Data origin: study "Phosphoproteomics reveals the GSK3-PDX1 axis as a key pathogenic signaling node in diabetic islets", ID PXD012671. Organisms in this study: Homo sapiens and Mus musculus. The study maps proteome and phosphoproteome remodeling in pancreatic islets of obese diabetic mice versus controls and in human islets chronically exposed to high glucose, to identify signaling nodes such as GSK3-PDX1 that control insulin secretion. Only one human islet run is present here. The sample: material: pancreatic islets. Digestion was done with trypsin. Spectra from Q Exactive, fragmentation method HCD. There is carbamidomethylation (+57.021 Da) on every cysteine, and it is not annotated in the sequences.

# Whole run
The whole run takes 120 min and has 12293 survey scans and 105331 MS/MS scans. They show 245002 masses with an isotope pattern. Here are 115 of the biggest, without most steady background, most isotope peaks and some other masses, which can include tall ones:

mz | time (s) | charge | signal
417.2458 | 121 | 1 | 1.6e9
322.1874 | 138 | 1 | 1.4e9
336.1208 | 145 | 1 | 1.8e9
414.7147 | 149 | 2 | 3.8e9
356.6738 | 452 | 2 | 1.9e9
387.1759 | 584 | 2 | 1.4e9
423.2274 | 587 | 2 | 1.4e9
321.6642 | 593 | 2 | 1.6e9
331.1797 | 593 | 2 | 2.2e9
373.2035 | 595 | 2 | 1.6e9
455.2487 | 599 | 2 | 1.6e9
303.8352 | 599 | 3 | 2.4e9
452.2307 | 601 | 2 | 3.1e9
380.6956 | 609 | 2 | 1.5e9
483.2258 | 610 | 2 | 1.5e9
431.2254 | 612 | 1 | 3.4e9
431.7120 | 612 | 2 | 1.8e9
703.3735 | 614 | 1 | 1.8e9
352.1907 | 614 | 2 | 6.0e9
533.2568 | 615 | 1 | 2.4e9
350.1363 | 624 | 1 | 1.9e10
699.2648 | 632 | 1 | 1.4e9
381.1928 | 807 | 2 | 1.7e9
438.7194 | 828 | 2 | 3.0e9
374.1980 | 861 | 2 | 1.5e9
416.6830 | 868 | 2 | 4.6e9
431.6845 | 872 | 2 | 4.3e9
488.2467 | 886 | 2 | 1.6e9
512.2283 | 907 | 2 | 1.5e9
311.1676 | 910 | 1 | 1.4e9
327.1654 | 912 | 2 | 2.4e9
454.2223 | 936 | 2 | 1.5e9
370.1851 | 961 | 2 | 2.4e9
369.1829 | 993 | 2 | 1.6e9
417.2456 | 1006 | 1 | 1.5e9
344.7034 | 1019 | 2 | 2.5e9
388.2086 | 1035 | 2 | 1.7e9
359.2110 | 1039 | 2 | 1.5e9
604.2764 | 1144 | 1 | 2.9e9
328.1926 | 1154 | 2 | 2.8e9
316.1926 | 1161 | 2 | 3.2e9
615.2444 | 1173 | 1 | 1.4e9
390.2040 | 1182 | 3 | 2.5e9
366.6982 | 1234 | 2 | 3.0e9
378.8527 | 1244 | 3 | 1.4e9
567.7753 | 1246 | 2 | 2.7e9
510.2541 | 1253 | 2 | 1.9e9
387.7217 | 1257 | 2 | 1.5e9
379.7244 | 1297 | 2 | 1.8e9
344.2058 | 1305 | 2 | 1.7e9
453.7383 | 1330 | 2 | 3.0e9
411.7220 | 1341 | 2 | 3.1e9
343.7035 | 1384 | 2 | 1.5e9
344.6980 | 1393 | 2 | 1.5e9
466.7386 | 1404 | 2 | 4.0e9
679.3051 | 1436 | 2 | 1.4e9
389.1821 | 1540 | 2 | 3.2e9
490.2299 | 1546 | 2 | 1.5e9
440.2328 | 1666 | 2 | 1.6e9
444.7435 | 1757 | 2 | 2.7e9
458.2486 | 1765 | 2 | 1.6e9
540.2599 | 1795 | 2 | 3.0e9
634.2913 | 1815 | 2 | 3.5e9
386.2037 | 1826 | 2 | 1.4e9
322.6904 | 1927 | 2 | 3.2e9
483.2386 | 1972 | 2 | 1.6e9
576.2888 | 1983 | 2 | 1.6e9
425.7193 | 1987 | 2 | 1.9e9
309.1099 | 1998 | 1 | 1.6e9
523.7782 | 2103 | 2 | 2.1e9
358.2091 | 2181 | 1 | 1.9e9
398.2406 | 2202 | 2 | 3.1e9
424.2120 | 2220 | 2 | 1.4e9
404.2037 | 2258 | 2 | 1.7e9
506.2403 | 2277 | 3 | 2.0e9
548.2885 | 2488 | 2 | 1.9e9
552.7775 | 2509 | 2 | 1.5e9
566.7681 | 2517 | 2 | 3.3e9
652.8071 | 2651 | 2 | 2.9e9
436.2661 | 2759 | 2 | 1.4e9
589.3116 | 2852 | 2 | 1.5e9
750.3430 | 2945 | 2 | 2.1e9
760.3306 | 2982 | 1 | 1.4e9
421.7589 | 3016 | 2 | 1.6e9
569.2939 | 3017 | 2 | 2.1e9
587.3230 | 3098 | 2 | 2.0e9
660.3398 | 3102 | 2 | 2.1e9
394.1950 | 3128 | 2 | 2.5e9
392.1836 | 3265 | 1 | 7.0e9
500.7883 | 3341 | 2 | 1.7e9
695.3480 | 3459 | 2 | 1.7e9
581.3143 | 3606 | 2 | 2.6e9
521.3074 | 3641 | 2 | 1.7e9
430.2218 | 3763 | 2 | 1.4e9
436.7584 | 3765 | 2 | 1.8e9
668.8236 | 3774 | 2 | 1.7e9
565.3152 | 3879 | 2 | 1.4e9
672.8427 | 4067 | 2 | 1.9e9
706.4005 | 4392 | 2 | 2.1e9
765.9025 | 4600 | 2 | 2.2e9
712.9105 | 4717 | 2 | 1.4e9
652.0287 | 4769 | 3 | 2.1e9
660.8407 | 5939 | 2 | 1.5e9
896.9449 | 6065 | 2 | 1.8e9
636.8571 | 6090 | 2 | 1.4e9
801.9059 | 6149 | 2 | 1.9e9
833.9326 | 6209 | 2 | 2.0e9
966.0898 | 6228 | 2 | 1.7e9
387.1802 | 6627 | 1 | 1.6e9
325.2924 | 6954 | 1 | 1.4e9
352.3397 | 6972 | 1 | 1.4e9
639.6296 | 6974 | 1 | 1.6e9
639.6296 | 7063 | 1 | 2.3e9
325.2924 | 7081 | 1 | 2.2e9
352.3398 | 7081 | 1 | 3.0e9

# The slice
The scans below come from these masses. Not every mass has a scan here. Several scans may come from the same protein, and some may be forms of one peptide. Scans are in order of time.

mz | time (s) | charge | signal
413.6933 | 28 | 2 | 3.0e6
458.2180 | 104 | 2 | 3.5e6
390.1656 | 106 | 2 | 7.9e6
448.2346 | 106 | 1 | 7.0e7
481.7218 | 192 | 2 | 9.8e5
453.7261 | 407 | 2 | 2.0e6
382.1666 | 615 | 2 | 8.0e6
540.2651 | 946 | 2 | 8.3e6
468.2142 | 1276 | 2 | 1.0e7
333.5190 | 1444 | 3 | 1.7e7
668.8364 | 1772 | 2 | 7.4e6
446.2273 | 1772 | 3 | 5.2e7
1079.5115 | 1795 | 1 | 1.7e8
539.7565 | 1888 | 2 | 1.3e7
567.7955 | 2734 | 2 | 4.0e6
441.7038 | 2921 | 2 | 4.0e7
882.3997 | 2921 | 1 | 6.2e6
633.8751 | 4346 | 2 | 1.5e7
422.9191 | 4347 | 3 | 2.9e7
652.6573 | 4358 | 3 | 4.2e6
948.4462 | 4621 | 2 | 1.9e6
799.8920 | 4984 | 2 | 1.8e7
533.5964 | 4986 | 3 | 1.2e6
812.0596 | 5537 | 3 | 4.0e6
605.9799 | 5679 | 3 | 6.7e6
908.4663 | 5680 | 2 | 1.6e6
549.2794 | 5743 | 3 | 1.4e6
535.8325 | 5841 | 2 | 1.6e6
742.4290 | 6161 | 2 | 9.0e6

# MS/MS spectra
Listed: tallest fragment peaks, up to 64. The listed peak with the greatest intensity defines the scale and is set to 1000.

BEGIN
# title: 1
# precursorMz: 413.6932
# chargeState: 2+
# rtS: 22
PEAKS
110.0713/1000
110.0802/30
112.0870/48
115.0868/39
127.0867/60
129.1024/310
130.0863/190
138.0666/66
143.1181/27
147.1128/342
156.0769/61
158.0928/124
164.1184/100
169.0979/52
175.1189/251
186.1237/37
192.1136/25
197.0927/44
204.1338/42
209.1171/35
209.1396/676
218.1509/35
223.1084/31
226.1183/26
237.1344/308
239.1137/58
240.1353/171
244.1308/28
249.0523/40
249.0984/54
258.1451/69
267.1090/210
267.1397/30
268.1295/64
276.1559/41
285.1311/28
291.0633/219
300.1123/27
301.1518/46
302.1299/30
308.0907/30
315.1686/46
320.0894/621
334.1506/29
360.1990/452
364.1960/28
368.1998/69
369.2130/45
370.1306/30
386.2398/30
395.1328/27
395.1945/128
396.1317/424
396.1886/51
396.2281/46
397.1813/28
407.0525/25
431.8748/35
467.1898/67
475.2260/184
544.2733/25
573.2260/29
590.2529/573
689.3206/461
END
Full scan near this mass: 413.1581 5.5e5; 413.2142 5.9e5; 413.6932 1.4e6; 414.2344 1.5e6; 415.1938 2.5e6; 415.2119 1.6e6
Candidates:
  HVDDQGR (99%)
Fragment annotation:
m/z 110.0713: H immonium
m/z 112.0870: R-NH3 immonium
m/z 158.0928: y1-NH3
m/z 175.1189: y1
m/z 209.1396: a2
m/z 237.1344: b2
m/z 334.1506: b3-H2O
m/z 360.1990: y3
m/z 467.1898: b4
m/z 475.2260: y4
m/z 573.2260: y5-NH3
m/z 590.2529: y5
m/z 689.3206: y6

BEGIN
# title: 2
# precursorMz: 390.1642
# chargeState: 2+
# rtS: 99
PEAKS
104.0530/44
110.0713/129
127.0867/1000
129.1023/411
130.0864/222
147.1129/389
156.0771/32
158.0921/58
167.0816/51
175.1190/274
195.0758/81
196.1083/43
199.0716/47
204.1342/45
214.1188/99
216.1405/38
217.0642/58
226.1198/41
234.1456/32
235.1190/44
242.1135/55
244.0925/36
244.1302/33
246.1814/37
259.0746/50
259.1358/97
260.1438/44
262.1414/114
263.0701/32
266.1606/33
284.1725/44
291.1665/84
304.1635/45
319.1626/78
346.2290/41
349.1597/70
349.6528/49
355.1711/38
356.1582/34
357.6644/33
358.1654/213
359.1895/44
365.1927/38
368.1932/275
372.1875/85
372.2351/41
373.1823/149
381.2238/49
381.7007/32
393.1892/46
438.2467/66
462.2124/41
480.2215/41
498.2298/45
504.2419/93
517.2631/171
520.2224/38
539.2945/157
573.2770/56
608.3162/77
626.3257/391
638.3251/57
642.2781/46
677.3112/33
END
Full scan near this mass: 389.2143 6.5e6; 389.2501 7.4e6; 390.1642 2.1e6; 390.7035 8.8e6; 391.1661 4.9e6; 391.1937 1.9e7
Candidates:
  M(ox)DPEGSK (95%)
Fragment annotation:
m/z 104.0530: M immonium
m/z 129.1023: y1-H2O
m/z 130.0864: y1-NH3
m/z 147.1129: y1
m/z 199.0716: b2-CH4SO
m/z 234.1456: y2
m/z 259.1358: y5²⁺
m/z 263.0701: b2
m/z 291.1665: y3
m/z 358.1654: precursor-CH4SO²⁺
m/z 517.2631: y5

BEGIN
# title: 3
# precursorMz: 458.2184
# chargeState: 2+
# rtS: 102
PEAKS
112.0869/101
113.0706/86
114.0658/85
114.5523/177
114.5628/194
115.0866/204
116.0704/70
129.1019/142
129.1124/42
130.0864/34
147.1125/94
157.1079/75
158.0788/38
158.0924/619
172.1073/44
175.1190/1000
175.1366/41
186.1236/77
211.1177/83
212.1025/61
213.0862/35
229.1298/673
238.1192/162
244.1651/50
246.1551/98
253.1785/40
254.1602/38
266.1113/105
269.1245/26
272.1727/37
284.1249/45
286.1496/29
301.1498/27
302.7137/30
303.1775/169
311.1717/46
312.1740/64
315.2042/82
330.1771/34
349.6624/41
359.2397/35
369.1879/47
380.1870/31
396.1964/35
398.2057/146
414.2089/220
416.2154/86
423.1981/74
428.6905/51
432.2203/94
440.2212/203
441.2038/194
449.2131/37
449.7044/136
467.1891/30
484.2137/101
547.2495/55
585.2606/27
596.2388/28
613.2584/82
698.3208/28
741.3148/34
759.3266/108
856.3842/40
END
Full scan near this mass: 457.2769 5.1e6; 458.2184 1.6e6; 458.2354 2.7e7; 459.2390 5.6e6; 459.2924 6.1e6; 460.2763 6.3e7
Candidates:
  RPDDEQR (99%)
Fragment annotation:
m/z 112.0869: R-NH3 immonium
m/z 129.1124: a1
m/z 157.1079: y1-H2O
m/z 158.0924: y1-NH3
m/z 175.1190: y1
m/z 213.0862: int(PD)
m/z 254.1602: b2
m/z 286.1496: y2-NH3
m/z 303.1775: y2
m/z 369.1879: b3
m/z 414.2089: y3-H2O
m/z 432.2203: y3
m/z 449.2131: precursor-H2O²⁺
m/z 449.7044: precursor-NH3²⁺
m/z 467.1891: b4-NH3
m/z 484.2137: b4
m/z 547.2495: y4
m/z 585.2606: a5
m/z 613.2584: b5
m/z 741.3148: b6
m/z 759.3266: y6

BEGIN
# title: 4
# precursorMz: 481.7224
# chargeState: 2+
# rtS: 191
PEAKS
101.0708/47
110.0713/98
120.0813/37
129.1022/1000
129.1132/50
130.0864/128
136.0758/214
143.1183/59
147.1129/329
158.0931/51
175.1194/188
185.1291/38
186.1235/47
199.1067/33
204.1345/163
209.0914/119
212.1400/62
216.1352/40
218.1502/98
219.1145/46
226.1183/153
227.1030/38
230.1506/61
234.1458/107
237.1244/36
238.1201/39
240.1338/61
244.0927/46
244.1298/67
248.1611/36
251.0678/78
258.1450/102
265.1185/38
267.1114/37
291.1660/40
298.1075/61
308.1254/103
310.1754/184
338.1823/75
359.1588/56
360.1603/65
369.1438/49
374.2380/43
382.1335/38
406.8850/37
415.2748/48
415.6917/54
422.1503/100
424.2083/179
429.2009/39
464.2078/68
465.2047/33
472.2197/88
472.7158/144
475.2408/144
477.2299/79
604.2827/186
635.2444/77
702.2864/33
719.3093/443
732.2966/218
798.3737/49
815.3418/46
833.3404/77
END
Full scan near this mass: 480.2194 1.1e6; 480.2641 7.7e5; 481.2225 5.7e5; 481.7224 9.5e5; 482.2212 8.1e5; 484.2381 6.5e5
Candidates:
  DKDEHYR (99%)
Fragment annotation:
m/z 110.0713: H immonium
m/z 129.1132: R immonium
m/z 136.0758: Y immonium
m/z 158.0931: y1-NH3
m/z 175.1194: y1
m/z 216.1352: a2
m/z 226.1183: b2-H2O
m/z 227.1030: b2-NH3
m/z 244.1298: b2
m/z 338.1823: y2
m/z 359.1588: b3
m/z 360.1603: y5²⁺
m/z 382.1335: int(DEH)
m/z 415.6917: y6-NH3²⁺
m/z 424.2083: y6²⁺
m/z 472.7158: precursor-H2O²⁺
m/z 475.2408: y3
m/z 604.2827: y4
m/z 702.2864: y5-NH3
m/z 719.3093: y5

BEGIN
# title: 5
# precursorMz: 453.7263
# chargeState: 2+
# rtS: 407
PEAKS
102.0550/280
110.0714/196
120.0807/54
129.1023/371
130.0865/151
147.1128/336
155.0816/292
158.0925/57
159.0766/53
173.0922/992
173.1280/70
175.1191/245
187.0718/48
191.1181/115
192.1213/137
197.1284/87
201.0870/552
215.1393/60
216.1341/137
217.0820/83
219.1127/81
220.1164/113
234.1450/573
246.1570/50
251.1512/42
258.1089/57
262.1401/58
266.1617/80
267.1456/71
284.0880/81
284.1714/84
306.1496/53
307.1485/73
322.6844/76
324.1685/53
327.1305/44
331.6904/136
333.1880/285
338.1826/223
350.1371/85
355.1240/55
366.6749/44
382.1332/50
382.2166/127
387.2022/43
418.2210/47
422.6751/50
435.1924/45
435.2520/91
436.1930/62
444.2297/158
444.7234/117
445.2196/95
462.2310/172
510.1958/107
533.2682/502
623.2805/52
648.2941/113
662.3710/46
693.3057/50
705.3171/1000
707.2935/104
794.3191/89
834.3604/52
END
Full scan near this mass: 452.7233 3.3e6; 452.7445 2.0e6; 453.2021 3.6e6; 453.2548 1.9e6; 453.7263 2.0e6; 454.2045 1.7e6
Candidates:
  DEHQLHK (99%)
Fragment annotation:
m/z 102.0550: E immonium
m/z 110.0714: H immonium
m/z 129.1023: y1-H2O
m/z 130.0865: y1-NH3
m/z 147.1128: y1
m/z 217.0820: a2
m/z 266.1617: y2-H2O
m/z 267.1456: y2-NH3
m/z 284.1714: y2
m/z 331.6904: y5²⁺
m/z 382.1332: b3
m/z 387.2022: y6-H2O²⁺
m/z 444.7234: precursor-H2O²⁺
m/z 445.2196: precursor-NH3²⁺
m/z 510.1958: b4
m/z 623.2805: b5
m/z 662.3710: y5

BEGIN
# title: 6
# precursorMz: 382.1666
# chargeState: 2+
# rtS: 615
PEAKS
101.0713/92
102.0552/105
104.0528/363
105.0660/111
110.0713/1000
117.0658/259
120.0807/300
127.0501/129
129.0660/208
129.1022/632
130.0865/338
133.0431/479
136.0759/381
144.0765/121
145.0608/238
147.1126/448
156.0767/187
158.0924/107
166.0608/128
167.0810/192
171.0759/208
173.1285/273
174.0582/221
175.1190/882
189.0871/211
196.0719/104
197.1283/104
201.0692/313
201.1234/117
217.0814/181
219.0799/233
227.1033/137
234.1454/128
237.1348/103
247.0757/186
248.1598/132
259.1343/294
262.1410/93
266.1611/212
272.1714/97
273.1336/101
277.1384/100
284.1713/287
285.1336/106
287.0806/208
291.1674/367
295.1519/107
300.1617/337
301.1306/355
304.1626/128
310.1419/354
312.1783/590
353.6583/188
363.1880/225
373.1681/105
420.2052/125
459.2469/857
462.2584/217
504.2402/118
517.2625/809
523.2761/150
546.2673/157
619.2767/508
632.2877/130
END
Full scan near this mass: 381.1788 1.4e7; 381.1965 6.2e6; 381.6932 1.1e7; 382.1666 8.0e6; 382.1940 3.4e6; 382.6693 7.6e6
Relative to scan 2, the neutral mass is about 16.00 Da lighter. Shared peaks include scan 2's y1, y2, y3, y5 and y5²⁺. Moved by the same mass: scan 2's b2 to 247.0757.
Candidates:
  MDPEGSK (90%)
Fragment annotation:
m/z 102.0552: E immonium
m/z 104.0528: M immonium
m/z 129.1022: y1-H2O
m/z 130.0865: y1-NH3
m/z 147.1126: y1
m/z 219.0799: a2
m/z 234.1454: y2
m/z 247.0757: b2
m/z 259.1343: y5²⁺
m/z 291.1674: y3
m/z 373.1681: precursor-H2O²⁺
m/z 420.2052: y4
m/z 517.2625: y5
m/z 632.2877: y6

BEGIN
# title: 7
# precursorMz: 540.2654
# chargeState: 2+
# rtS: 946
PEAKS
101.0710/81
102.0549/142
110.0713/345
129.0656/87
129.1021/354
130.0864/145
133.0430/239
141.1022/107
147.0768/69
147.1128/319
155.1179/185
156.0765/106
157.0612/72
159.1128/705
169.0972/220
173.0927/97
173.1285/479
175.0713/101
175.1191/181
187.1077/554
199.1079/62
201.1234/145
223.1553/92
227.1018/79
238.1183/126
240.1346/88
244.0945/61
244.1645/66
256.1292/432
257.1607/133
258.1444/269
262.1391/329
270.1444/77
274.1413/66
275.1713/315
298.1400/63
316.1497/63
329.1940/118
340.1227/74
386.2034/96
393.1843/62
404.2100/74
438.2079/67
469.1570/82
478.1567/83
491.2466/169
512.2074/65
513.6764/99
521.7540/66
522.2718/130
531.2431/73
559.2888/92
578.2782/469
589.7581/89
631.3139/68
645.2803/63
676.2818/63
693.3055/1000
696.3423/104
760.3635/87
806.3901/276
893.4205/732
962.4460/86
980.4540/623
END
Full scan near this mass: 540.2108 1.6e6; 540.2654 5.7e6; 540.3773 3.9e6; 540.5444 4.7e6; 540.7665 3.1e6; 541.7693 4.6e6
Candidates:
  VSSIDSSEQK (99%)
Fragment annotation:
m/z 101.0710: Q immonium
m/z 102.0549: E immonium
m/z 129.1021: y1-H2O
m/z 130.0864: y1-NH3
m/z 147.0768: int(SS-CO)
m/z 147.1128: y1
m/z 157.0612: int(SS-H2O)
m/z 159.1128: a2
m/z 169.0972: b2-H2O
m/z 173.1285: int(SI-CO)
m/z 175.0713: int(SS)
m/z 187.1077: b2
m/z 201.1234: int(SI)
m/z 256.1292: b3-H2O
m/z 257.1607: y2-H2O
m/z 258.1444: y2-NH3
m/z 274.1413: b3
m/z 275.1713: y2
m/z 298.1400: int(SID-H2O)
m/z 316.1497: int(SID)
m/z 386.2034: y3-H2O
m/z 404.2100: y3
m/z 438.2079: y8-H2O²⁺
m/z 491.2466: y4
m/z 578.2782: y5
m/z 676.2818: y6-NH3
m/z 693.3055: y6
m/z 806.3901: y7
m/z 893.4205: y8
m/z 962.4460: y9-H2O
m/z 980.4540: y9

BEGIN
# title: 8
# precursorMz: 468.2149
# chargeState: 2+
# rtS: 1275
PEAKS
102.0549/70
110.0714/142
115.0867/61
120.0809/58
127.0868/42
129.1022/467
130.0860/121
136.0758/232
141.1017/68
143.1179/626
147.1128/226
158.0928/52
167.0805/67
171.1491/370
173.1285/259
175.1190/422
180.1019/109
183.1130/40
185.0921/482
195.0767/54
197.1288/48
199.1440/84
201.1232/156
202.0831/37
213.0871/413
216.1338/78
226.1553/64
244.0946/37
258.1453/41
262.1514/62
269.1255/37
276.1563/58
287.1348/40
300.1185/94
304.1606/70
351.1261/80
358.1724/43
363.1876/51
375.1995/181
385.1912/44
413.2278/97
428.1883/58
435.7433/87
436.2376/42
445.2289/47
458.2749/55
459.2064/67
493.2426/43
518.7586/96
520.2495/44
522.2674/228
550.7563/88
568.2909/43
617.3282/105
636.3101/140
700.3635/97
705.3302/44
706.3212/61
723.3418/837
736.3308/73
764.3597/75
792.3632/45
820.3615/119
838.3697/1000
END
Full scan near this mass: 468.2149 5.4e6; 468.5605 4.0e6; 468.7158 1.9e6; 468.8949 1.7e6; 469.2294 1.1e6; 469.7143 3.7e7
Candidates:
  PDSNFAER (99%)
Fragment annotation:
m/z 102.0549: E immonium
m/z 120.0809: F immonium
m/z 158.0928: y1-NH3
m/z 175.1190: y1
m/z 185.0921: a2
m/z 195.0767: b2-H2O
m/z 202.0831: int(SN)
m/z 213.0871: b2
m/z 287.1348: y2-NH3
m/z 300.1185: b3
m/z 304.1606: y2
m/z 358.1724: y3-NH3
m/z 375.1995: y3
m/z 459.2064: precursor-H2O²⁺
m/z 522.2674: y4
m/z 636.3101: y5
m/z 705.3302: y6-H2O
m/z 706.3212: y6-NH3
m/z 723.3418: y6
m/z 820.3615: y7-H2O
m/z 838.3697: y7

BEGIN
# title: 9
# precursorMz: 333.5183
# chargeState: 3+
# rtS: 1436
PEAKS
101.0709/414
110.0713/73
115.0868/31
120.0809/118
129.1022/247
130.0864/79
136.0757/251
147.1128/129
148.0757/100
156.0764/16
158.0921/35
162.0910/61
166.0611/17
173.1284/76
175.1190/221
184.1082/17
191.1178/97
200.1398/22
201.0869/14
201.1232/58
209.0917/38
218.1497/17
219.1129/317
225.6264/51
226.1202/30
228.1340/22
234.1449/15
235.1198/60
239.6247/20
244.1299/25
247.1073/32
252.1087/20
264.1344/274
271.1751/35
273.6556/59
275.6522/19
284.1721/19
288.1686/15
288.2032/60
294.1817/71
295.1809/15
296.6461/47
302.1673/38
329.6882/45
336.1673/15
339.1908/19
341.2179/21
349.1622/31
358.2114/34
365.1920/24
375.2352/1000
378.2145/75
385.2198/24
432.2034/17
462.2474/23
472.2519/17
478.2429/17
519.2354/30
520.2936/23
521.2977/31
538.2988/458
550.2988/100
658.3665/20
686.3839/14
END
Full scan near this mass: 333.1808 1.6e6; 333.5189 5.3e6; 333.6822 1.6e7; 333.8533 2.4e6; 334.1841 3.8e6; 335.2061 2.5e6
Candidates:
  DKPHNIFK (90%)
Fragment annotation:
m/z 110.0713: H immonium
m/z 120.0809: F immonium
m/z 129.1022: y1-H2O
m/z 130.0864: y1-NH3
m/z 147.1128: y1
m/z 162.0910: b3-H2O²⁺
m/z 226.1202: b2-H2O
m/z 239.6247: b4²⁺
m/z 244.1299: b2
m/z 294.1817: y2
m/z 296.6461: b5²⁺
m/z 329.6882: y5²⁺
m/z 378.2145: y6²⁺
m/z 478.2429: b4
m/z 658.3665: y5

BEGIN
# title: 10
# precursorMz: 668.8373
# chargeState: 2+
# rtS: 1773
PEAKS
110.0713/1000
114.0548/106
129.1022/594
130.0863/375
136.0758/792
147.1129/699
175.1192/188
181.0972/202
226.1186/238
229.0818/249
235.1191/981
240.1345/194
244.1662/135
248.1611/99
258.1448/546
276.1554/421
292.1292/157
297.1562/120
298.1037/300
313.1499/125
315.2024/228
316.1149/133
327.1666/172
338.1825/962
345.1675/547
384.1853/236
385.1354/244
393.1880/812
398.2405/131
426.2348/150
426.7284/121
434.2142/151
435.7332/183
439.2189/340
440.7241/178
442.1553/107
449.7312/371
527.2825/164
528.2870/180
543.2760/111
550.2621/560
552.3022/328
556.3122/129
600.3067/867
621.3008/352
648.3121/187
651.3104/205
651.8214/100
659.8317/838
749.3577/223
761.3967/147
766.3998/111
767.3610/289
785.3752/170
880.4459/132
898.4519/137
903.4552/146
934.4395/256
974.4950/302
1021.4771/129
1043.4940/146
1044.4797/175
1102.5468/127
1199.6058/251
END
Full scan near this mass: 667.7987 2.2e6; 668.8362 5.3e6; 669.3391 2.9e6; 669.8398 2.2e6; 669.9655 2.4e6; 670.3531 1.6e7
Candidates:
  HPQAHVDIYEK (99%)
Fragment annotation:
m/z 110.0713: H immonium
m/z 129.1022: y1-H2O
m/z 130.0863: y1-NH3
m/z 136.0758: Y immonium
m/z 147.1129: y1
m/z 226.1186: int(PQ)
m/z 235.1191: b2
m/z 258.1448: y2-H2O
m/z 276.1554: y2
m/z 297.1562: int(PQA)
m/z 345.1675: b3-H2O
m/z 384.1853: b7-H2O²⁺
m/z 393.1880: b7²⁺
m/z 434.2142: b4
m/z 439.2189: y3
m/z 440.7241: b8-H2O²⁺
m/z 449.7312: b8²⁺
m/z 552.3022: y4
m/z 600.3067: y10²⁺
m/z 648.3121: int(PQAHVD)
m/z 659.8317: precursor-H2O²⁺
m/z 766.3998: y6
m/z 767.3610: b7-H2O
m/z 785.3752: b7
m/z 880.4459: b8-H2O
m/z 898.4519: b8
m/z 903.4552: y7
m/z 974.4950: y8
m/z 1102.5468: y9
m/z 1199.6058: y10

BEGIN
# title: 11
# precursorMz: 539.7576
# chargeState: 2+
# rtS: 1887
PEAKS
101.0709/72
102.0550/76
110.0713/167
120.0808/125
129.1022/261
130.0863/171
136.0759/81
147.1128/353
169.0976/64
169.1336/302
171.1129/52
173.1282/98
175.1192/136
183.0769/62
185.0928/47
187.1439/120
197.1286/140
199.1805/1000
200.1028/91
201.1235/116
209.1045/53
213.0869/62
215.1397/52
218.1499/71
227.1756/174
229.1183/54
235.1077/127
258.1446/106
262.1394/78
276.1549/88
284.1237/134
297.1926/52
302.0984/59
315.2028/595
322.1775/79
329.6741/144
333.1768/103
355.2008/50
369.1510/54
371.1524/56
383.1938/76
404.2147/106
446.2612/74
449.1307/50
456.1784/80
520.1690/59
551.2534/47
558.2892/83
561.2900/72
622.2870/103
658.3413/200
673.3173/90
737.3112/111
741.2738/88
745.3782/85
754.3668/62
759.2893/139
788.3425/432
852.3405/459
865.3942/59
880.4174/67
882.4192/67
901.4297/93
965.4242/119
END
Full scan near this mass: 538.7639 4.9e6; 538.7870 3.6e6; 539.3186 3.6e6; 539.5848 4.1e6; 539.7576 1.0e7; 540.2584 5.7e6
Candidates:
  LLDDAM(ox)AADK (99%)
Fragment annotation:
m/z 129.1022: y1-H2O
m/z 130.0863: y1-NH3
m/z 147.1128: y1
m/z 199.1805: a2
m/z 227.1756: b2
m/z 262.1394: y2
m/z 302.0984: int(DDA)
m/z 333.1768: y3
m/z 404.2147: y4
m/z 449.1307: int(DDAM(ox))
m/z 551.2534: y5
m/z 558.2892: y6-CH4SO
m/z 622.2870: y6
m/z 673.3173: y7-CH4SO
m/z 737.3112: y7
m/z 788.3425: y8-CH4SO
m/z 852.3405: y8
m/z 901.4297: y9-CH4SO
m/z 965.4242: y9
Probably co-isolated: SSGHSSSELSPDAVEK, 3+, precursor 539.58. Ions: y2 276.1549, b4 369.1510, y4 446.2612, y5 561.2900, y6 658.3413, b8 759.2893

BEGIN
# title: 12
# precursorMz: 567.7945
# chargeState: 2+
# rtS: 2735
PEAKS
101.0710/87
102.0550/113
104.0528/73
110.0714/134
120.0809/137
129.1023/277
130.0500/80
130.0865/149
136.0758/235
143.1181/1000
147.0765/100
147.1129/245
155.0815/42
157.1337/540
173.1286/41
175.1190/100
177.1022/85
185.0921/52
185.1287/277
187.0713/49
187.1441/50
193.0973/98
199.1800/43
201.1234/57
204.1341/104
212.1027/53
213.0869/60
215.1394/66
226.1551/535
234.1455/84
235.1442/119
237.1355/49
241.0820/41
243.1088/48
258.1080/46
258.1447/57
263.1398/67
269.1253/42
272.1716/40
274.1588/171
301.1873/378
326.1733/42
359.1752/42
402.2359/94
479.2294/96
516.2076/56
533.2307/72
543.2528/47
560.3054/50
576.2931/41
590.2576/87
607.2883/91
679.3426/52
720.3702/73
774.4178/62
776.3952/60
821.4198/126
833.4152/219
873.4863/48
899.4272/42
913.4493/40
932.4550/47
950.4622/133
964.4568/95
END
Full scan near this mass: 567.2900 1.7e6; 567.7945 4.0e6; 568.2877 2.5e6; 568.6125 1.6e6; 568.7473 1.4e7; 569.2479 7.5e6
Candidates:
  ALETIQNMSK (99%)
Fragment annotation:
m/z 101.0710: Q immonium
m/z 102.0550: E immonium
m/z 104.0528: M immonium
m/z 129.1023: y1-H2O
m/z 130.0865: y1-NH3
m/z 147.1129: y1
m/z 157.1337: a2
m/z 185.1287: b2
m/z 234.1455: y2
m/z 479.2294: y4
m/z 590.2576: y5-NH3
m/z 607.2883: y5
m/z 720.3702: y6
m/z 821.4198: y7
m/z 932.4550: y8-H2O
m/z 950.4622: y8

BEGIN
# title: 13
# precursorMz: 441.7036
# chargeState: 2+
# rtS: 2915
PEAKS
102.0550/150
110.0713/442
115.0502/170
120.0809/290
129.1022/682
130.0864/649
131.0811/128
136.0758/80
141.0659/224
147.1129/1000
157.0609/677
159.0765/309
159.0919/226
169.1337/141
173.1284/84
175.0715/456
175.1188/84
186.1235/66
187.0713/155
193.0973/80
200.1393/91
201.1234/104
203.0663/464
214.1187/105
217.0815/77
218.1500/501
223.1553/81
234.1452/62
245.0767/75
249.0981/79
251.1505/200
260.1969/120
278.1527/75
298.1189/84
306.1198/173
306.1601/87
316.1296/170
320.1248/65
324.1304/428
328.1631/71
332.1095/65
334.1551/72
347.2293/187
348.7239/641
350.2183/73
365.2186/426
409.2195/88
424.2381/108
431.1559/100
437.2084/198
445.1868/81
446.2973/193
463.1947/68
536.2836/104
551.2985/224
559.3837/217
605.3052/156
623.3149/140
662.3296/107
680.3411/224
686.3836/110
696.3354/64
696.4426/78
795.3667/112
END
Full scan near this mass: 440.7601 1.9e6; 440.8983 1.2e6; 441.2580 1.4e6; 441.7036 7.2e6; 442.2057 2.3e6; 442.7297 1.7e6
Candidates:
  SDEWFAK (99%)
Fragment annotation:
m/z 102.0550: E immonium
m/z 120.0809: F immonium
m/z 129.1022: y1-H2O
m/z 130.0864: y1-NH3
m/z 147.1129: y1
m/z 159.0919: W immonium
m/z 175.0715: a2
m/z 200.1393: y2-H2O
m/z 201.1234: y2-NH3
m/z 203.0663: b2
m/z 218.1500: y2
m/z 332.1095: b3
m/z 365.2186: y3
m/z 431.1559: int(DEW)
m/z 445.1868: int(EWF-H2O)
m/z 463.1947: int(EWF)
m/z 551.2985: y4
m/z 662.3296: y5-H2O
m/z 680.3411: y5
m/z 795.3667: y6

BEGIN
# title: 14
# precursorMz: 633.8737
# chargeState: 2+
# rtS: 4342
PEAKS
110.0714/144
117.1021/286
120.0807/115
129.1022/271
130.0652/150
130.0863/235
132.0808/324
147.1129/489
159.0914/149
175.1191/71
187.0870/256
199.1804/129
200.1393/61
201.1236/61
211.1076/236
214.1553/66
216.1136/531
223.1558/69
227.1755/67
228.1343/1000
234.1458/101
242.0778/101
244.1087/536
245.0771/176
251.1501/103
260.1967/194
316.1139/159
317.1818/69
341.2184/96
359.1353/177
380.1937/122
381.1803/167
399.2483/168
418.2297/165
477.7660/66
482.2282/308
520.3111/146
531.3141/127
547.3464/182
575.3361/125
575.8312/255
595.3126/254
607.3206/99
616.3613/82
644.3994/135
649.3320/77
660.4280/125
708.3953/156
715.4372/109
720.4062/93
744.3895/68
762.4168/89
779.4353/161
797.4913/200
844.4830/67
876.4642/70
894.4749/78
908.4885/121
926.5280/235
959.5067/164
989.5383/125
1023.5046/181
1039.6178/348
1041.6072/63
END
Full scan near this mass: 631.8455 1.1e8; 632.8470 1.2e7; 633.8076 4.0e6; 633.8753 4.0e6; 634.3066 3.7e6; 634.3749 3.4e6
Candidates:
  VQIEHISSLIK (99%)
Fragment annotation:
m/z 110.0714: H immonium
m/z 129.1022: y1-H2O
m/z 130.0863: y1-NH3
m/z 147.1129: y1
m/z 199.1804: int(LI-CO)
m/z 200.1393: a2
m/z 201.1236: int(IS)
m/z 211.1076: b2-NH3
m/z 223.1558: int(HI-CO)
m/z 227.1755: int(LI)
m/z 228.1343: b2
m/z 251.1501: int(HI)
m/z 260.1967: y2
m/z 341.2184: b3
m/z 380.1937: int(IEH)
m/z 399.2483: y7²⁺
m/z 520.3111: y9²⁺
m/z 547.3464: y5
m/z 575.3361: y10-H2O²⁺
m/z 575.8312: y10-NH3²⁺
m/z 607.3206: b5
m/z 660.4280: y6
m/z 720.4062: b6
m/z 797.4913: y7
m/z 876.4642: b8-H2O
m/z 894.4749: b8
m/z 926.5280: y8
m/z 989.5383: b9-H2O
m/z 1039.6178: y9

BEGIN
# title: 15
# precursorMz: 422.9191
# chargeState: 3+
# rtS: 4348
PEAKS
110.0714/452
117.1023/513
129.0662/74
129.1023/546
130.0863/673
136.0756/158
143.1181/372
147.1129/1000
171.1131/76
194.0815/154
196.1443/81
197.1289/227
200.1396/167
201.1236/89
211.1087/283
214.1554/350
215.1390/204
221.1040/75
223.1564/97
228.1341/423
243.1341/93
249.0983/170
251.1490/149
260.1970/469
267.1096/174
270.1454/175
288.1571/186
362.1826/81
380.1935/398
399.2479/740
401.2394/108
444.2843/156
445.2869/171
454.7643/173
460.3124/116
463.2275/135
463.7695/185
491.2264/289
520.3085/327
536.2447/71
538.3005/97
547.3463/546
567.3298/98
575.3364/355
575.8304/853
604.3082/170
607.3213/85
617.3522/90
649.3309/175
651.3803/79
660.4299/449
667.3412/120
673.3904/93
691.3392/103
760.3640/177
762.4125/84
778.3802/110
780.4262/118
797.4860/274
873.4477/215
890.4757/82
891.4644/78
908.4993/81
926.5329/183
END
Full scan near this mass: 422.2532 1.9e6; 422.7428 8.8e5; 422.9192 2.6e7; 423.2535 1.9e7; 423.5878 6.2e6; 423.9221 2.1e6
The same neutral mass as scan 14, in a different charge state and at about the same time. Recurring here: that scan's y1, y2, y5, y6, y7, y7²⁺, y8 and y9²⁺.
Candidates:
  VQIEHISSLIK (99%)
Fragment annotation:
m/z 110.0714: H immonium
m/z 129.1023: y1-H2O
m/z 130.0863: y1-NH3
m/z 147.1129: y1
m/z 200.1396: a2
m/z 201.1236: int(IS)
m/z 211.1087: b2-NH3
m/z 215.1390: int(IE-CO)
m/z 223.1564: int(HI-CO)
m/z 228.1341: b2
m/z 243.1341: int(IE)
m/z 249.0983: int(EH-H2O)
m/z 251.1490: int(HI)
m/z 260.1970: y2
m/z 267.1096: int(EH)
m/z 270.1454: int(ISS-H2O)
m/z 288.1571: int(ISS)
m/z 362.1826: int(IEH-H2O)
m/z 380.1935: int(IEH)
m/z 399.2479: y7²⁺
m/z 401.2394: int(ISSL)
m/z 454.7643: y8-H2O²⁺
m/z 460.3124: y4
m/z 463.7695: y8²⁺
m/z 520.3085: y9²⁺
m/z 547.3463: y5
m/z 575.3364: y10-H2O²⁺
m/z 575.8304: y10-NH3²⁺
m/z 607.3213: b5
m/z 660.4299: y6
m/z 797.4860: y7
m/z 926.5329: y8

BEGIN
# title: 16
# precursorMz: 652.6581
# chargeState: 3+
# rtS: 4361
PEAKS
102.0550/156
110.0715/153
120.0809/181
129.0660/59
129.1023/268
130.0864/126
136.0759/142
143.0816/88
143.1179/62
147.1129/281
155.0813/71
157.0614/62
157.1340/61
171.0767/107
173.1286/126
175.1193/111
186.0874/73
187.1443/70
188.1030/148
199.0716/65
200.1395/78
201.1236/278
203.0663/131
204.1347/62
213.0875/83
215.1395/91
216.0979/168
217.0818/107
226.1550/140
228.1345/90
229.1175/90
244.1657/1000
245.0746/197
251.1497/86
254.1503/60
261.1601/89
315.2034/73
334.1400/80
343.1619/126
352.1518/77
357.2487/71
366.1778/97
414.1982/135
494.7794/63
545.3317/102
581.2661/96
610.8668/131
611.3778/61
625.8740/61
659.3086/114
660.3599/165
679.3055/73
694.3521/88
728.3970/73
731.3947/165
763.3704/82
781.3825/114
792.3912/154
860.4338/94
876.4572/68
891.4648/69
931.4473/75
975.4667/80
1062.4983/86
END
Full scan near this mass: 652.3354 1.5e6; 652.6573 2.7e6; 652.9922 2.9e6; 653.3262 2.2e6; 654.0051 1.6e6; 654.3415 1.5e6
Candidates:
  NTDIHLSISDEADSTIPK (99%)
Fragment annotation:
m/z 102.0550: E immonium
m/z 110.0715: H immonium
m/z 129.1023: y1-H2O
m/z 130.0864: y1-NH3
m/z 147.1129: y1
m/z 173.1286: int(LS-CO)
m/z 187.1443: int(TI-CO)
m/z 188.1030: a2
m/z 199.0716: b2-NH3
m/z 201.1236: int(LS)
m/z 203.0663: int(SD)
m/z 215.1395: int(TI)
m/z 216.0979: b2
m/z 217.0818: int(TD)
m/z 226.1550: y2-H2O
m/z 229.1175: int(DI)
m/z 244.1657: y2
m/z 245.0746: int(DE)
m/z 251.1497: int(IH)
m/z 357.2487: y3
m/z 366.1778: int(DIH)
m/z 545.3317: y5
m/z 581.2661: b5
m/z 660.3599: y6
m/z 694.3521: b6
m/z 731.3947: y7
m/z 763.3704: b7-H2O
m/z 781.3825: b7
m/z 860.4338: y8
m/z 876.4572: b8-H2O
m/z 975.4667: y9
m/z 1062.4983: y10

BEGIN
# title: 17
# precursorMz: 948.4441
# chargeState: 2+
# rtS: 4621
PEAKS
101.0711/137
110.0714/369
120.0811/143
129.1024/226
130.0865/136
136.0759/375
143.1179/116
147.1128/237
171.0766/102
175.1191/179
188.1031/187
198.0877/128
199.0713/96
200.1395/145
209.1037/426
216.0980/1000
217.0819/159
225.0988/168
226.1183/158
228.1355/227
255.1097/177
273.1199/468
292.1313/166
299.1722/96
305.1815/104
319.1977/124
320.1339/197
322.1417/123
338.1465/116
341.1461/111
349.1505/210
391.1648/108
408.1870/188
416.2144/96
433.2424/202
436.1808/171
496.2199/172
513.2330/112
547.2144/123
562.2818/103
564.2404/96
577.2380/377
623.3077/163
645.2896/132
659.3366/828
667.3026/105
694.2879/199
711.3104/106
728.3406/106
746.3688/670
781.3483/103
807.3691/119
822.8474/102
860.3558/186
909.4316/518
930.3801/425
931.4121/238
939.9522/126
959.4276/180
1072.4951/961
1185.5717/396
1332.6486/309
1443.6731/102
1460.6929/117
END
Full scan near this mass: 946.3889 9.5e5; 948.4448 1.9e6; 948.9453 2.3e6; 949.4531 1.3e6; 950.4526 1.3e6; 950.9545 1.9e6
Candidates:
  NTGYQFIYYSPENTAK (99%)
Fragment annotation:
m/z 101.0711: Q immonium
m/z 120.0811: F immonium
m/z 129.1024: y1-H2O
m/z 130.0865: y1-NH3
m/z 136.0759: Y immonium
m/z 147.1128: y1
m/z 188.1031: a2
m/z 198.0877: b2-H2O
m/z 199.0713: b2-NH3
m/z 200.1395: y2-H2O
m/z 216.0980: b2
m/z 255.1097: b3-H2O
m/z 273.1199: b3
m/z 292.1313: int(YQ)
m/z 319.1977: y3
m/z 322.1417: int(TGY)
m/z 341.1461: int(PEN)
m/z 349.1505: int(GYQ)
m/z 408.1870: a4
m/z 416.2144: y4-NH3
m/z 433.2424: y4
m/z 436.1808: b4
m/z 496.2199: int(GYQF)
m/z 513.2330: int(PENTA)
m/z 547.2144: b5-NH3
m/z 562.2818: y5
m/z 564.2404: b5
m/z 659.3366: y6
m/z 694.2879: b6-NH3
m/z 711.3104: b6
m/z 746.3688: y7
m/z 807.3691: b7-NH3
m/z 909.4316: y8
m/z 1072.4951: y9
m/z 1185.5717: y10
m/z 1332.6486: y11
m/z 1443.6731: y12-NH3

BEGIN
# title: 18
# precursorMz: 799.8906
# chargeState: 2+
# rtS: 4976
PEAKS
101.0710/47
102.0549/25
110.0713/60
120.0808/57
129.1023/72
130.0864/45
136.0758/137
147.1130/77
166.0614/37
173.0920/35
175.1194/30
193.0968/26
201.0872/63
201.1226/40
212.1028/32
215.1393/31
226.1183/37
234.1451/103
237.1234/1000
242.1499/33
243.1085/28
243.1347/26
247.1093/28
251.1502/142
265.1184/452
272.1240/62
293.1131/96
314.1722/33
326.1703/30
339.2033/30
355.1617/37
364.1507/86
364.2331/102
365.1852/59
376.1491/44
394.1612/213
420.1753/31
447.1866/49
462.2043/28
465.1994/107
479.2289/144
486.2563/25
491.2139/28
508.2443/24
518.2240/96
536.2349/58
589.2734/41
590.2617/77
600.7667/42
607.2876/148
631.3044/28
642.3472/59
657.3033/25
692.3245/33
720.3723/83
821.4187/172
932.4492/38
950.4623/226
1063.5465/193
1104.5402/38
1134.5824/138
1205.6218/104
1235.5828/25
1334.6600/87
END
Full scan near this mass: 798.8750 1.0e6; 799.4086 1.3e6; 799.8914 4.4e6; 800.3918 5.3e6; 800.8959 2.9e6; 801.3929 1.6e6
Compared with scan 12, this peptide measures about 464.19 Da heavier. Shared peaks include scan 12's y1, y2, y4, y5, y6, y7 and y8.
Candidates:
  TYEAALETIQNMSK (99%)
Fragment annotation:
m/z 101.0710: Q immonium
m/z 102.0549: E immonium
m/z 129.1023: y1-H2O
m/z 130.0864: y1-NH3
m/z 136.0758: Y immonium
m/z 147.1130: y1
m/z 173.0920: int(EA-CO)
m/z 201.0872: int(EA)
m/z 215.1393: int(TI)
m/z 234.1451: y2
m/z 237.1234: a2
m/z 242.1499: int(IQ)
m/z 243.1085: int(QN)
m/z 243.1347: int(LE)
m/z 247.1093: b2-H2O
m/z 265.1184: b2
m/z 272.1240: int(EAA)
m/z 293.1131: int(YE)
m/z 314.1722: int(ALE)
m/z 364.1507: int(YEA)
m/z 365.1852: y3
m/z 376.1491: b3-H2O
m/z 394.1612: b3
m/z 447.1866: b4-H2O
m/z 462.2043: y4-NH3
m/z 465.1994: b4
m/z 479.2289: y4
m/z 508.2443: a5
m/z 518.2240: b5-H2O
m/z 536.2349: b5
m/z 589.2734: y5-H2O
m/z 590.2617: y5-NH3
m/z 607.2876: y5
m/z 631.3044: b6-H2O
m/z 720.3723: y6
m/z 821.4187: y7
m/z 932.4492: y8-H2O
m/z 950.4623: y8
m/z 1063.5465: y9
m/z 1134.5824: y10
m/z 1205.6218: y11
m/z 1334.6600: y12

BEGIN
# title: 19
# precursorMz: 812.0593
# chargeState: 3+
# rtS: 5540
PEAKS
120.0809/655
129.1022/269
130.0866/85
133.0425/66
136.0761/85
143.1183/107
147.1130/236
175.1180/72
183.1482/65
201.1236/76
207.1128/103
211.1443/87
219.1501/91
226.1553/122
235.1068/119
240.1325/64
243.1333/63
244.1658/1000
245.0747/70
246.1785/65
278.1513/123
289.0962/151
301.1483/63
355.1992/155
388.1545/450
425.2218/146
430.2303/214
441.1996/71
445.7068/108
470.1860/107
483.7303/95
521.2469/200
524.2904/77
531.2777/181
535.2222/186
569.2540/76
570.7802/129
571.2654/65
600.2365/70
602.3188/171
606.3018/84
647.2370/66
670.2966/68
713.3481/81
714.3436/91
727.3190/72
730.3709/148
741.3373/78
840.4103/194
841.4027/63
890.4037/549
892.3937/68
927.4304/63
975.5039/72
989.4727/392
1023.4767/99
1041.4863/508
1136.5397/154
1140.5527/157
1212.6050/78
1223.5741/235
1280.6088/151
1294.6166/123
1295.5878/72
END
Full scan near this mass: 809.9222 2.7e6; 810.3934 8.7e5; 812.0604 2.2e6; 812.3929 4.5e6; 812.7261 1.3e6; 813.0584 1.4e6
Candidates:
  VPEDQTGLSGGVASFVCQATGEPK (98%)
Fragment annotation:
m/z 120.0809: F immonium
m/z 129.1022: y1-H2O
m/z 130.0866: y1-NH3
m/z 133.0425: C(cam) immonium
m/z 147.1130: y1
m/z 201.1236: int(LS)
m/z 207.1128: int(SF-CO)
m/z 226.1553: y2-H2O
m/z 235.1068: int(SF)
m/z 244.1658: y2
m/z 245.0747: int(ED)
m/z 289.0962: int(CQ)
m/z 301.1483: int(QAT)
m/z 355.1992: y3-H2O
m/z 430.2303: y4
m/z 441.1996: b4
m/z 445.7068: y8²⁺
m/z 470.1860: int(PEDQ)
m/z 531.2777: y5
m/z 569.2540: b5
m/z 602.3188: y6
m/z 713.3481: y7-NH3
m/z 727.3190: b7
m/z 730.3709: y7
m/z 840.4103: b8
m/z 890.4037: y8
m/z 989.4727: y9
m/z 1023.4767: b11-H2O
m/z 1041.4863: b11
m/z 1136.5397: y10
m/z 1140.5527: b12
m/z 1223.5741: y11
m/z 1280.6088: b14-H2O
m/z 1294.6166: y12

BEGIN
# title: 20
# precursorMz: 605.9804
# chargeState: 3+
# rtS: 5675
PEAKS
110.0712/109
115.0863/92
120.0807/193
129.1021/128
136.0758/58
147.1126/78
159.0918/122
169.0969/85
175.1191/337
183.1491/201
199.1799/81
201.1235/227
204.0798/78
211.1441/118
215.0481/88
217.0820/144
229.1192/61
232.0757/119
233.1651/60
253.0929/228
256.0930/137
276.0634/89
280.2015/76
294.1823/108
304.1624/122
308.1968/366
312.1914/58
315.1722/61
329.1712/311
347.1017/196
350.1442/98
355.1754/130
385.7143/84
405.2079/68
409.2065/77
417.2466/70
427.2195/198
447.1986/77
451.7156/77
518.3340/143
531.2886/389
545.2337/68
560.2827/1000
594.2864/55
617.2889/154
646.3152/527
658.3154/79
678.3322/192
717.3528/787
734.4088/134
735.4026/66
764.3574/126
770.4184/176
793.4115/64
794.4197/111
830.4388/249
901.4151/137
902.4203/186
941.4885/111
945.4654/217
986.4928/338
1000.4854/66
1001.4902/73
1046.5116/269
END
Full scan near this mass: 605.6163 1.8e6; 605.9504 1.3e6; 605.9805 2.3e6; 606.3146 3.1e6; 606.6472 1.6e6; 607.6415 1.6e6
Candidates:
  DHPPIPITDLADNIER (99%)
Fragment annotation:
m/z 110.0712: H immonium
m/z 175.1191: y1
m/z 183.1491: int(PI-CO)
m/z 201.1235: int(DL-CO)
m/z 211.1441: int(PI)
m/z 217.0820: int(TD)
m/z 229.1192: int(DL)
m/z 253.0929: b2
m/z 294.1823: int(PIT-H2O)
m/z 304.1624: y2
m/z 308.1968: int(PPI)
m/z 312.1914: int(PIT)
m/z 329.1712: b6²⁺
m/z 350.1442: b3
m/z 385.7143: b7²⁺
m/z 417.2466: y3
m/z 427.2195: int(PITD)
m/z 447.1986: b4
m/z 518.3340: int(PPIPI)
m/z 531.2886: y4
m/z 560.2827: b5
m/z 646.3152: y5
m/z 717.3528: y6
m/z 770.4184: b7
m/z 830.4388: y7
m/z 945.4654: y8
m/z 986.4928: b9
m/z 1046.5116: y9

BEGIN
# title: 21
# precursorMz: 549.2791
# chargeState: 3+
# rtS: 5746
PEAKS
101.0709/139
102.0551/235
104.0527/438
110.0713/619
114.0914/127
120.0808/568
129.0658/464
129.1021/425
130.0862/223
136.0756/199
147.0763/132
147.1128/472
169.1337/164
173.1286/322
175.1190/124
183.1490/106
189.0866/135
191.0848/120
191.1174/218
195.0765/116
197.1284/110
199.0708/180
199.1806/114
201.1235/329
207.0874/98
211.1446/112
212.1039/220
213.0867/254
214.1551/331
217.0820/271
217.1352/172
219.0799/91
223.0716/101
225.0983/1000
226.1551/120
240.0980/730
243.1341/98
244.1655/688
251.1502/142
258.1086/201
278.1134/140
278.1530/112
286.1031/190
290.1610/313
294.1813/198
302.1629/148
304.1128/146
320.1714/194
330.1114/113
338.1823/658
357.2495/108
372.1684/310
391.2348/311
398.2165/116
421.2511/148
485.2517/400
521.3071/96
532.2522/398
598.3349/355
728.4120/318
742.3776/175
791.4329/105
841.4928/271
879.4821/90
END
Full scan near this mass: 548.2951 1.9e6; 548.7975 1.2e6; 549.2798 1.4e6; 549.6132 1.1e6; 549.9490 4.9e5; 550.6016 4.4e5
Candidates:
  EQMSESILSFHIPK (99%)
Fragment annotation:
m/z 101.0709: Q immonium
m/z 102.0551: a1
m/z 104.0527: M immonium
m/z 110.0713: H immonium
m/z 120.0808: F immonium
m/z 129.1021: y1-H2O
m/z 130.0862: y1-NH3
m/z 147.1128: y1
m/z 226.1551: y2-H2O
m/z 240.0980: b2-H2O
m/z 244.1655: y2
m/z 258.1086: b2
m/z 286.1031: int(SES-H2O)
m/z 304.1128: int(SES)
m/z 357.2495: y3
m/z 372.1684: int(SFH)
m/z 398.2165: int(FHI)
m/z 421.2511: y7²⁺
m/z 485.2517: int(LSFH)
m/z 521.3071: y9²⁺
m/z 728.4120: y6
m/z 841.4928: y7

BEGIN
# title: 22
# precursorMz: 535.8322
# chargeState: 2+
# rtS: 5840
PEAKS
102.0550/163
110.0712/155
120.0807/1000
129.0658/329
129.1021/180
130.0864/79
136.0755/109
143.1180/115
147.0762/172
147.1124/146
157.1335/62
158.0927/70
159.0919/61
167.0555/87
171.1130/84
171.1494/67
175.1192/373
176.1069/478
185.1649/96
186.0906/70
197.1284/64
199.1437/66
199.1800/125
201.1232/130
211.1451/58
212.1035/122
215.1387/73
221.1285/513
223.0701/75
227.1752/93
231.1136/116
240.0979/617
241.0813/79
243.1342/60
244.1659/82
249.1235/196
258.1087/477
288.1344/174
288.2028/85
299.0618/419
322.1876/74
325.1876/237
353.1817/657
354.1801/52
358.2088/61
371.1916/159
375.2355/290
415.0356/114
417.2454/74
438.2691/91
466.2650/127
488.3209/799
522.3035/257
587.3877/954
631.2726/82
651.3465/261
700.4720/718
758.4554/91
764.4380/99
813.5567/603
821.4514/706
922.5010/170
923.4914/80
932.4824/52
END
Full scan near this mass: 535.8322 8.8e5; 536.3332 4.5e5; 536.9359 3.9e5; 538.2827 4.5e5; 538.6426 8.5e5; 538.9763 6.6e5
Candidates:
  EQLLVLSLR (99%)
Fragment annotation:
m/z 102.0550: a1
m/z 158.0927: y1-NH3
m/z 175.1192: y1
m/z 199.1800: int(LL-CO)
m/z 201.1232: int(LS)
m/z 227.1752: int(LL)
m/z 240.0979: b2-H2O
m/z 241.0813: b2-NH3
m/z 258.1087: b2
m/z 288.2028: y2
m/z 353.1817: b3-H2O
m/z 358.2088: y3-NH3
m/z 371.1916: b3
m/z 375.2355: y3
m/z 466.2650: b4-H2O
m/z 488.3209: y4
m/z 587.3877: y5
m/z 700.4720: y6
m/z 813.5567: y7
Probably co-isolated: FTGLESIFR, 2+, precursor 535.29. Ions: b2 249.1235, y2 322.1876, y4 522.3035, y5 651.3465, y7 821.4514, y8 922.5010

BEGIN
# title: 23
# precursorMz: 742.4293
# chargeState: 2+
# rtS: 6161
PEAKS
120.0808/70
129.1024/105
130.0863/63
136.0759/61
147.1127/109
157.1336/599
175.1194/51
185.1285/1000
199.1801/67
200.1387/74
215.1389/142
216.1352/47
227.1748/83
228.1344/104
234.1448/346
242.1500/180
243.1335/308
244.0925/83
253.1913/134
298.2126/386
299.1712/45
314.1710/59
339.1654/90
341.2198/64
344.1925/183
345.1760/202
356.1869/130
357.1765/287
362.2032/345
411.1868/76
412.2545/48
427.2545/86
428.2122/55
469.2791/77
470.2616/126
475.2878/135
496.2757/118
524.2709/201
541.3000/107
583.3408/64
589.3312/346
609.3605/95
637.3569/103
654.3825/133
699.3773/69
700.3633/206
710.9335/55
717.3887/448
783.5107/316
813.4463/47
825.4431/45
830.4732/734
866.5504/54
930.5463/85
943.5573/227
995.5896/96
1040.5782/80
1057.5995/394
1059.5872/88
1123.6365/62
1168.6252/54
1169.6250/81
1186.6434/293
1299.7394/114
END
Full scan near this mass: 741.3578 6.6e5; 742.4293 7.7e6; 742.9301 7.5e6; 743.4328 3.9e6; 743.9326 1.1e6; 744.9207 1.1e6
Candidates:
  ALLENLLQNIQSK (99%)
Fragment annotation:
m/z 129.1024: y1-H2O
m/z 130.0863: y1-NH3
m/z 147.1127: y1
m/z 157.1336: a2
m/z 185.1285: b2
m/z 199.1801: int(LL-CO)
m/z 200.1387: int(NL-CO)
m/z 215.1389: int(LE-CO)
m/z 216.1352: y2-H2O
m/z 227.1748: int(LL)
m/z 228.1344: int(NL)
m/z 234.1448: y2
m/z 242.1500: int(LQ)
m/z 243.1335: int(LE)
m/z 244.0925: int(EN)
m/z 298.2126: b3
m/z 339.1654: int(LEN-H2O)
m/z 341.2198: int(NLL)
m/z 344.1925: y3-H2O
m/z 345.1760: y3-NH3
m/z 357.1765: int(LEN)
m/z 362.2032: y3
m/z 427.2545: b4
m/z 469.2791: int(NLLQ)
m/z 470.2616: int(LLEN)
m/z 475.2878: y4
m/z 524.2709: b5-NH3
m/z 541.3000: b5
m/z 589.3312: y5
m/z 637.3569: b6-NH3
m/z 654.3825: b6
m/z 699.3773: y6-H2O
m/z 700.3633: y6-NH3
m/z 717.3887: y6
m/z 813.4463: y7-NH3
m/z 830.4732: y7
m/z 943.5573: y8
m/z 1040.5782: y9-NH3
m/z 1057.5995: y9
m/z 1168.6252: y10-H2O
m/z 1169.6250: y10-NH3
m/z 1186.6434: y10

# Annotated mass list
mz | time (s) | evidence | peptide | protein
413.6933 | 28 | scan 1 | HVDDQGR | ARHGAP12
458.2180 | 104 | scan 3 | RPDDEQR | RELCH
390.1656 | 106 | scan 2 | M(ox)DPEGSK | GLOD4
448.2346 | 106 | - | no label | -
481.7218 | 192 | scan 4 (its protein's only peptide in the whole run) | DKDEHYR | C6orf136 (rests on one peptide)
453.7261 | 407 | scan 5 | DEHQLHK | INPP4B
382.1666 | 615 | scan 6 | MDPEGSK | GLOD4
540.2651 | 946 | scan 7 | VSSIDSSEQK | ARHGAP12
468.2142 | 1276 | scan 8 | PDSNFAER | HACL1
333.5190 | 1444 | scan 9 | DKPHNIFK | DNAJB1
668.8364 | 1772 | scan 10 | HPQAHVDIYEK | FDXR
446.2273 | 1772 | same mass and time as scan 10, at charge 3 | HPQAHVDIYEK | FDXR
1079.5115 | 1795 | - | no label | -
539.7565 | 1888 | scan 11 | LLDDAM(ox)AADK | GLOD4
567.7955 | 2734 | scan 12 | ALETIQNMSK | PSMD11
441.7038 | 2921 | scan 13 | SDEWFAK | GLOD4
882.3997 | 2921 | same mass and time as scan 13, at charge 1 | SDEWFAK | GLOD4
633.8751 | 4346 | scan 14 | VQIEHISSLIK | PSMD11
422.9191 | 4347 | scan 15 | VQIEHISSLIK | PSMD11
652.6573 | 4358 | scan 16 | NTDIHLSISDEADSTIPK | RELCH
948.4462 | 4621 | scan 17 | NTGYQFIYYSPENTAK | INPP4B
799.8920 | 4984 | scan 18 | TYEAALETIQNMSK | PSMD11
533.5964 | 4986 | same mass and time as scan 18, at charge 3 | TYEAALETIQNMSK | PSMD11
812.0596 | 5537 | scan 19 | VPEDQTGLSGGVASFVCQATGEPK | PTPRF
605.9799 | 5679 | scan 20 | DHPPIPITDLADNIER | PTPRF
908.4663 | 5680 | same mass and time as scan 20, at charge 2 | DHPPIPITDLADNIER | PTPRF
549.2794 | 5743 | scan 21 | EQMSESILSFHIPK | INPP4B
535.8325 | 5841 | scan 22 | EQLLVLSLR | INPP4B
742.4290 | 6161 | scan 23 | ALLENLLQNIQSK | INPP4B

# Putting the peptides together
- Scans 1 and 7: 2 peptides of Rho GTPase-activating protein 12 (ARHGAP12, Q8IWW6). These scans cover residues 367-373 and 615-624 of its 846 residues.
- Scans 2, 6, 11 and 13: 3 peptides of Glyoxalase domain-containing protein 4 (GLOD4, Q9HC38). These scans cover residues 282-305 of its 313 residues.
- Scans 3 and 16: 2 peptides of RAB11-binding protein RELCH (RELCH, Q9P260). These scans cover residues 433-450 and 572-578 of its 1216 residues.
- Scans 5, 17, 21, 22 and 23: 5 peptides of Inositol polyphosphate 4-phosphatase type II (INPP4B, O15327). These scans cover residues 160-168, 253-266, 394-409, 804-816 and 863-869 of its 924 residues.
- Scans 12, 14, 15 and 18: 3 peptides of 26S proteasome non-ATPase regulatory subunit 11 (PSMD11, O00231). These scans cover residues 345-355 and 396-409 of its 422 residues.
- Scans 19 and 20: 2 peptides of Receptor-type tyrosine-protein phosphatase F (PTPRF, P10586). These scans cover residues 38-61 and 1328-1343 of its 1907 residues.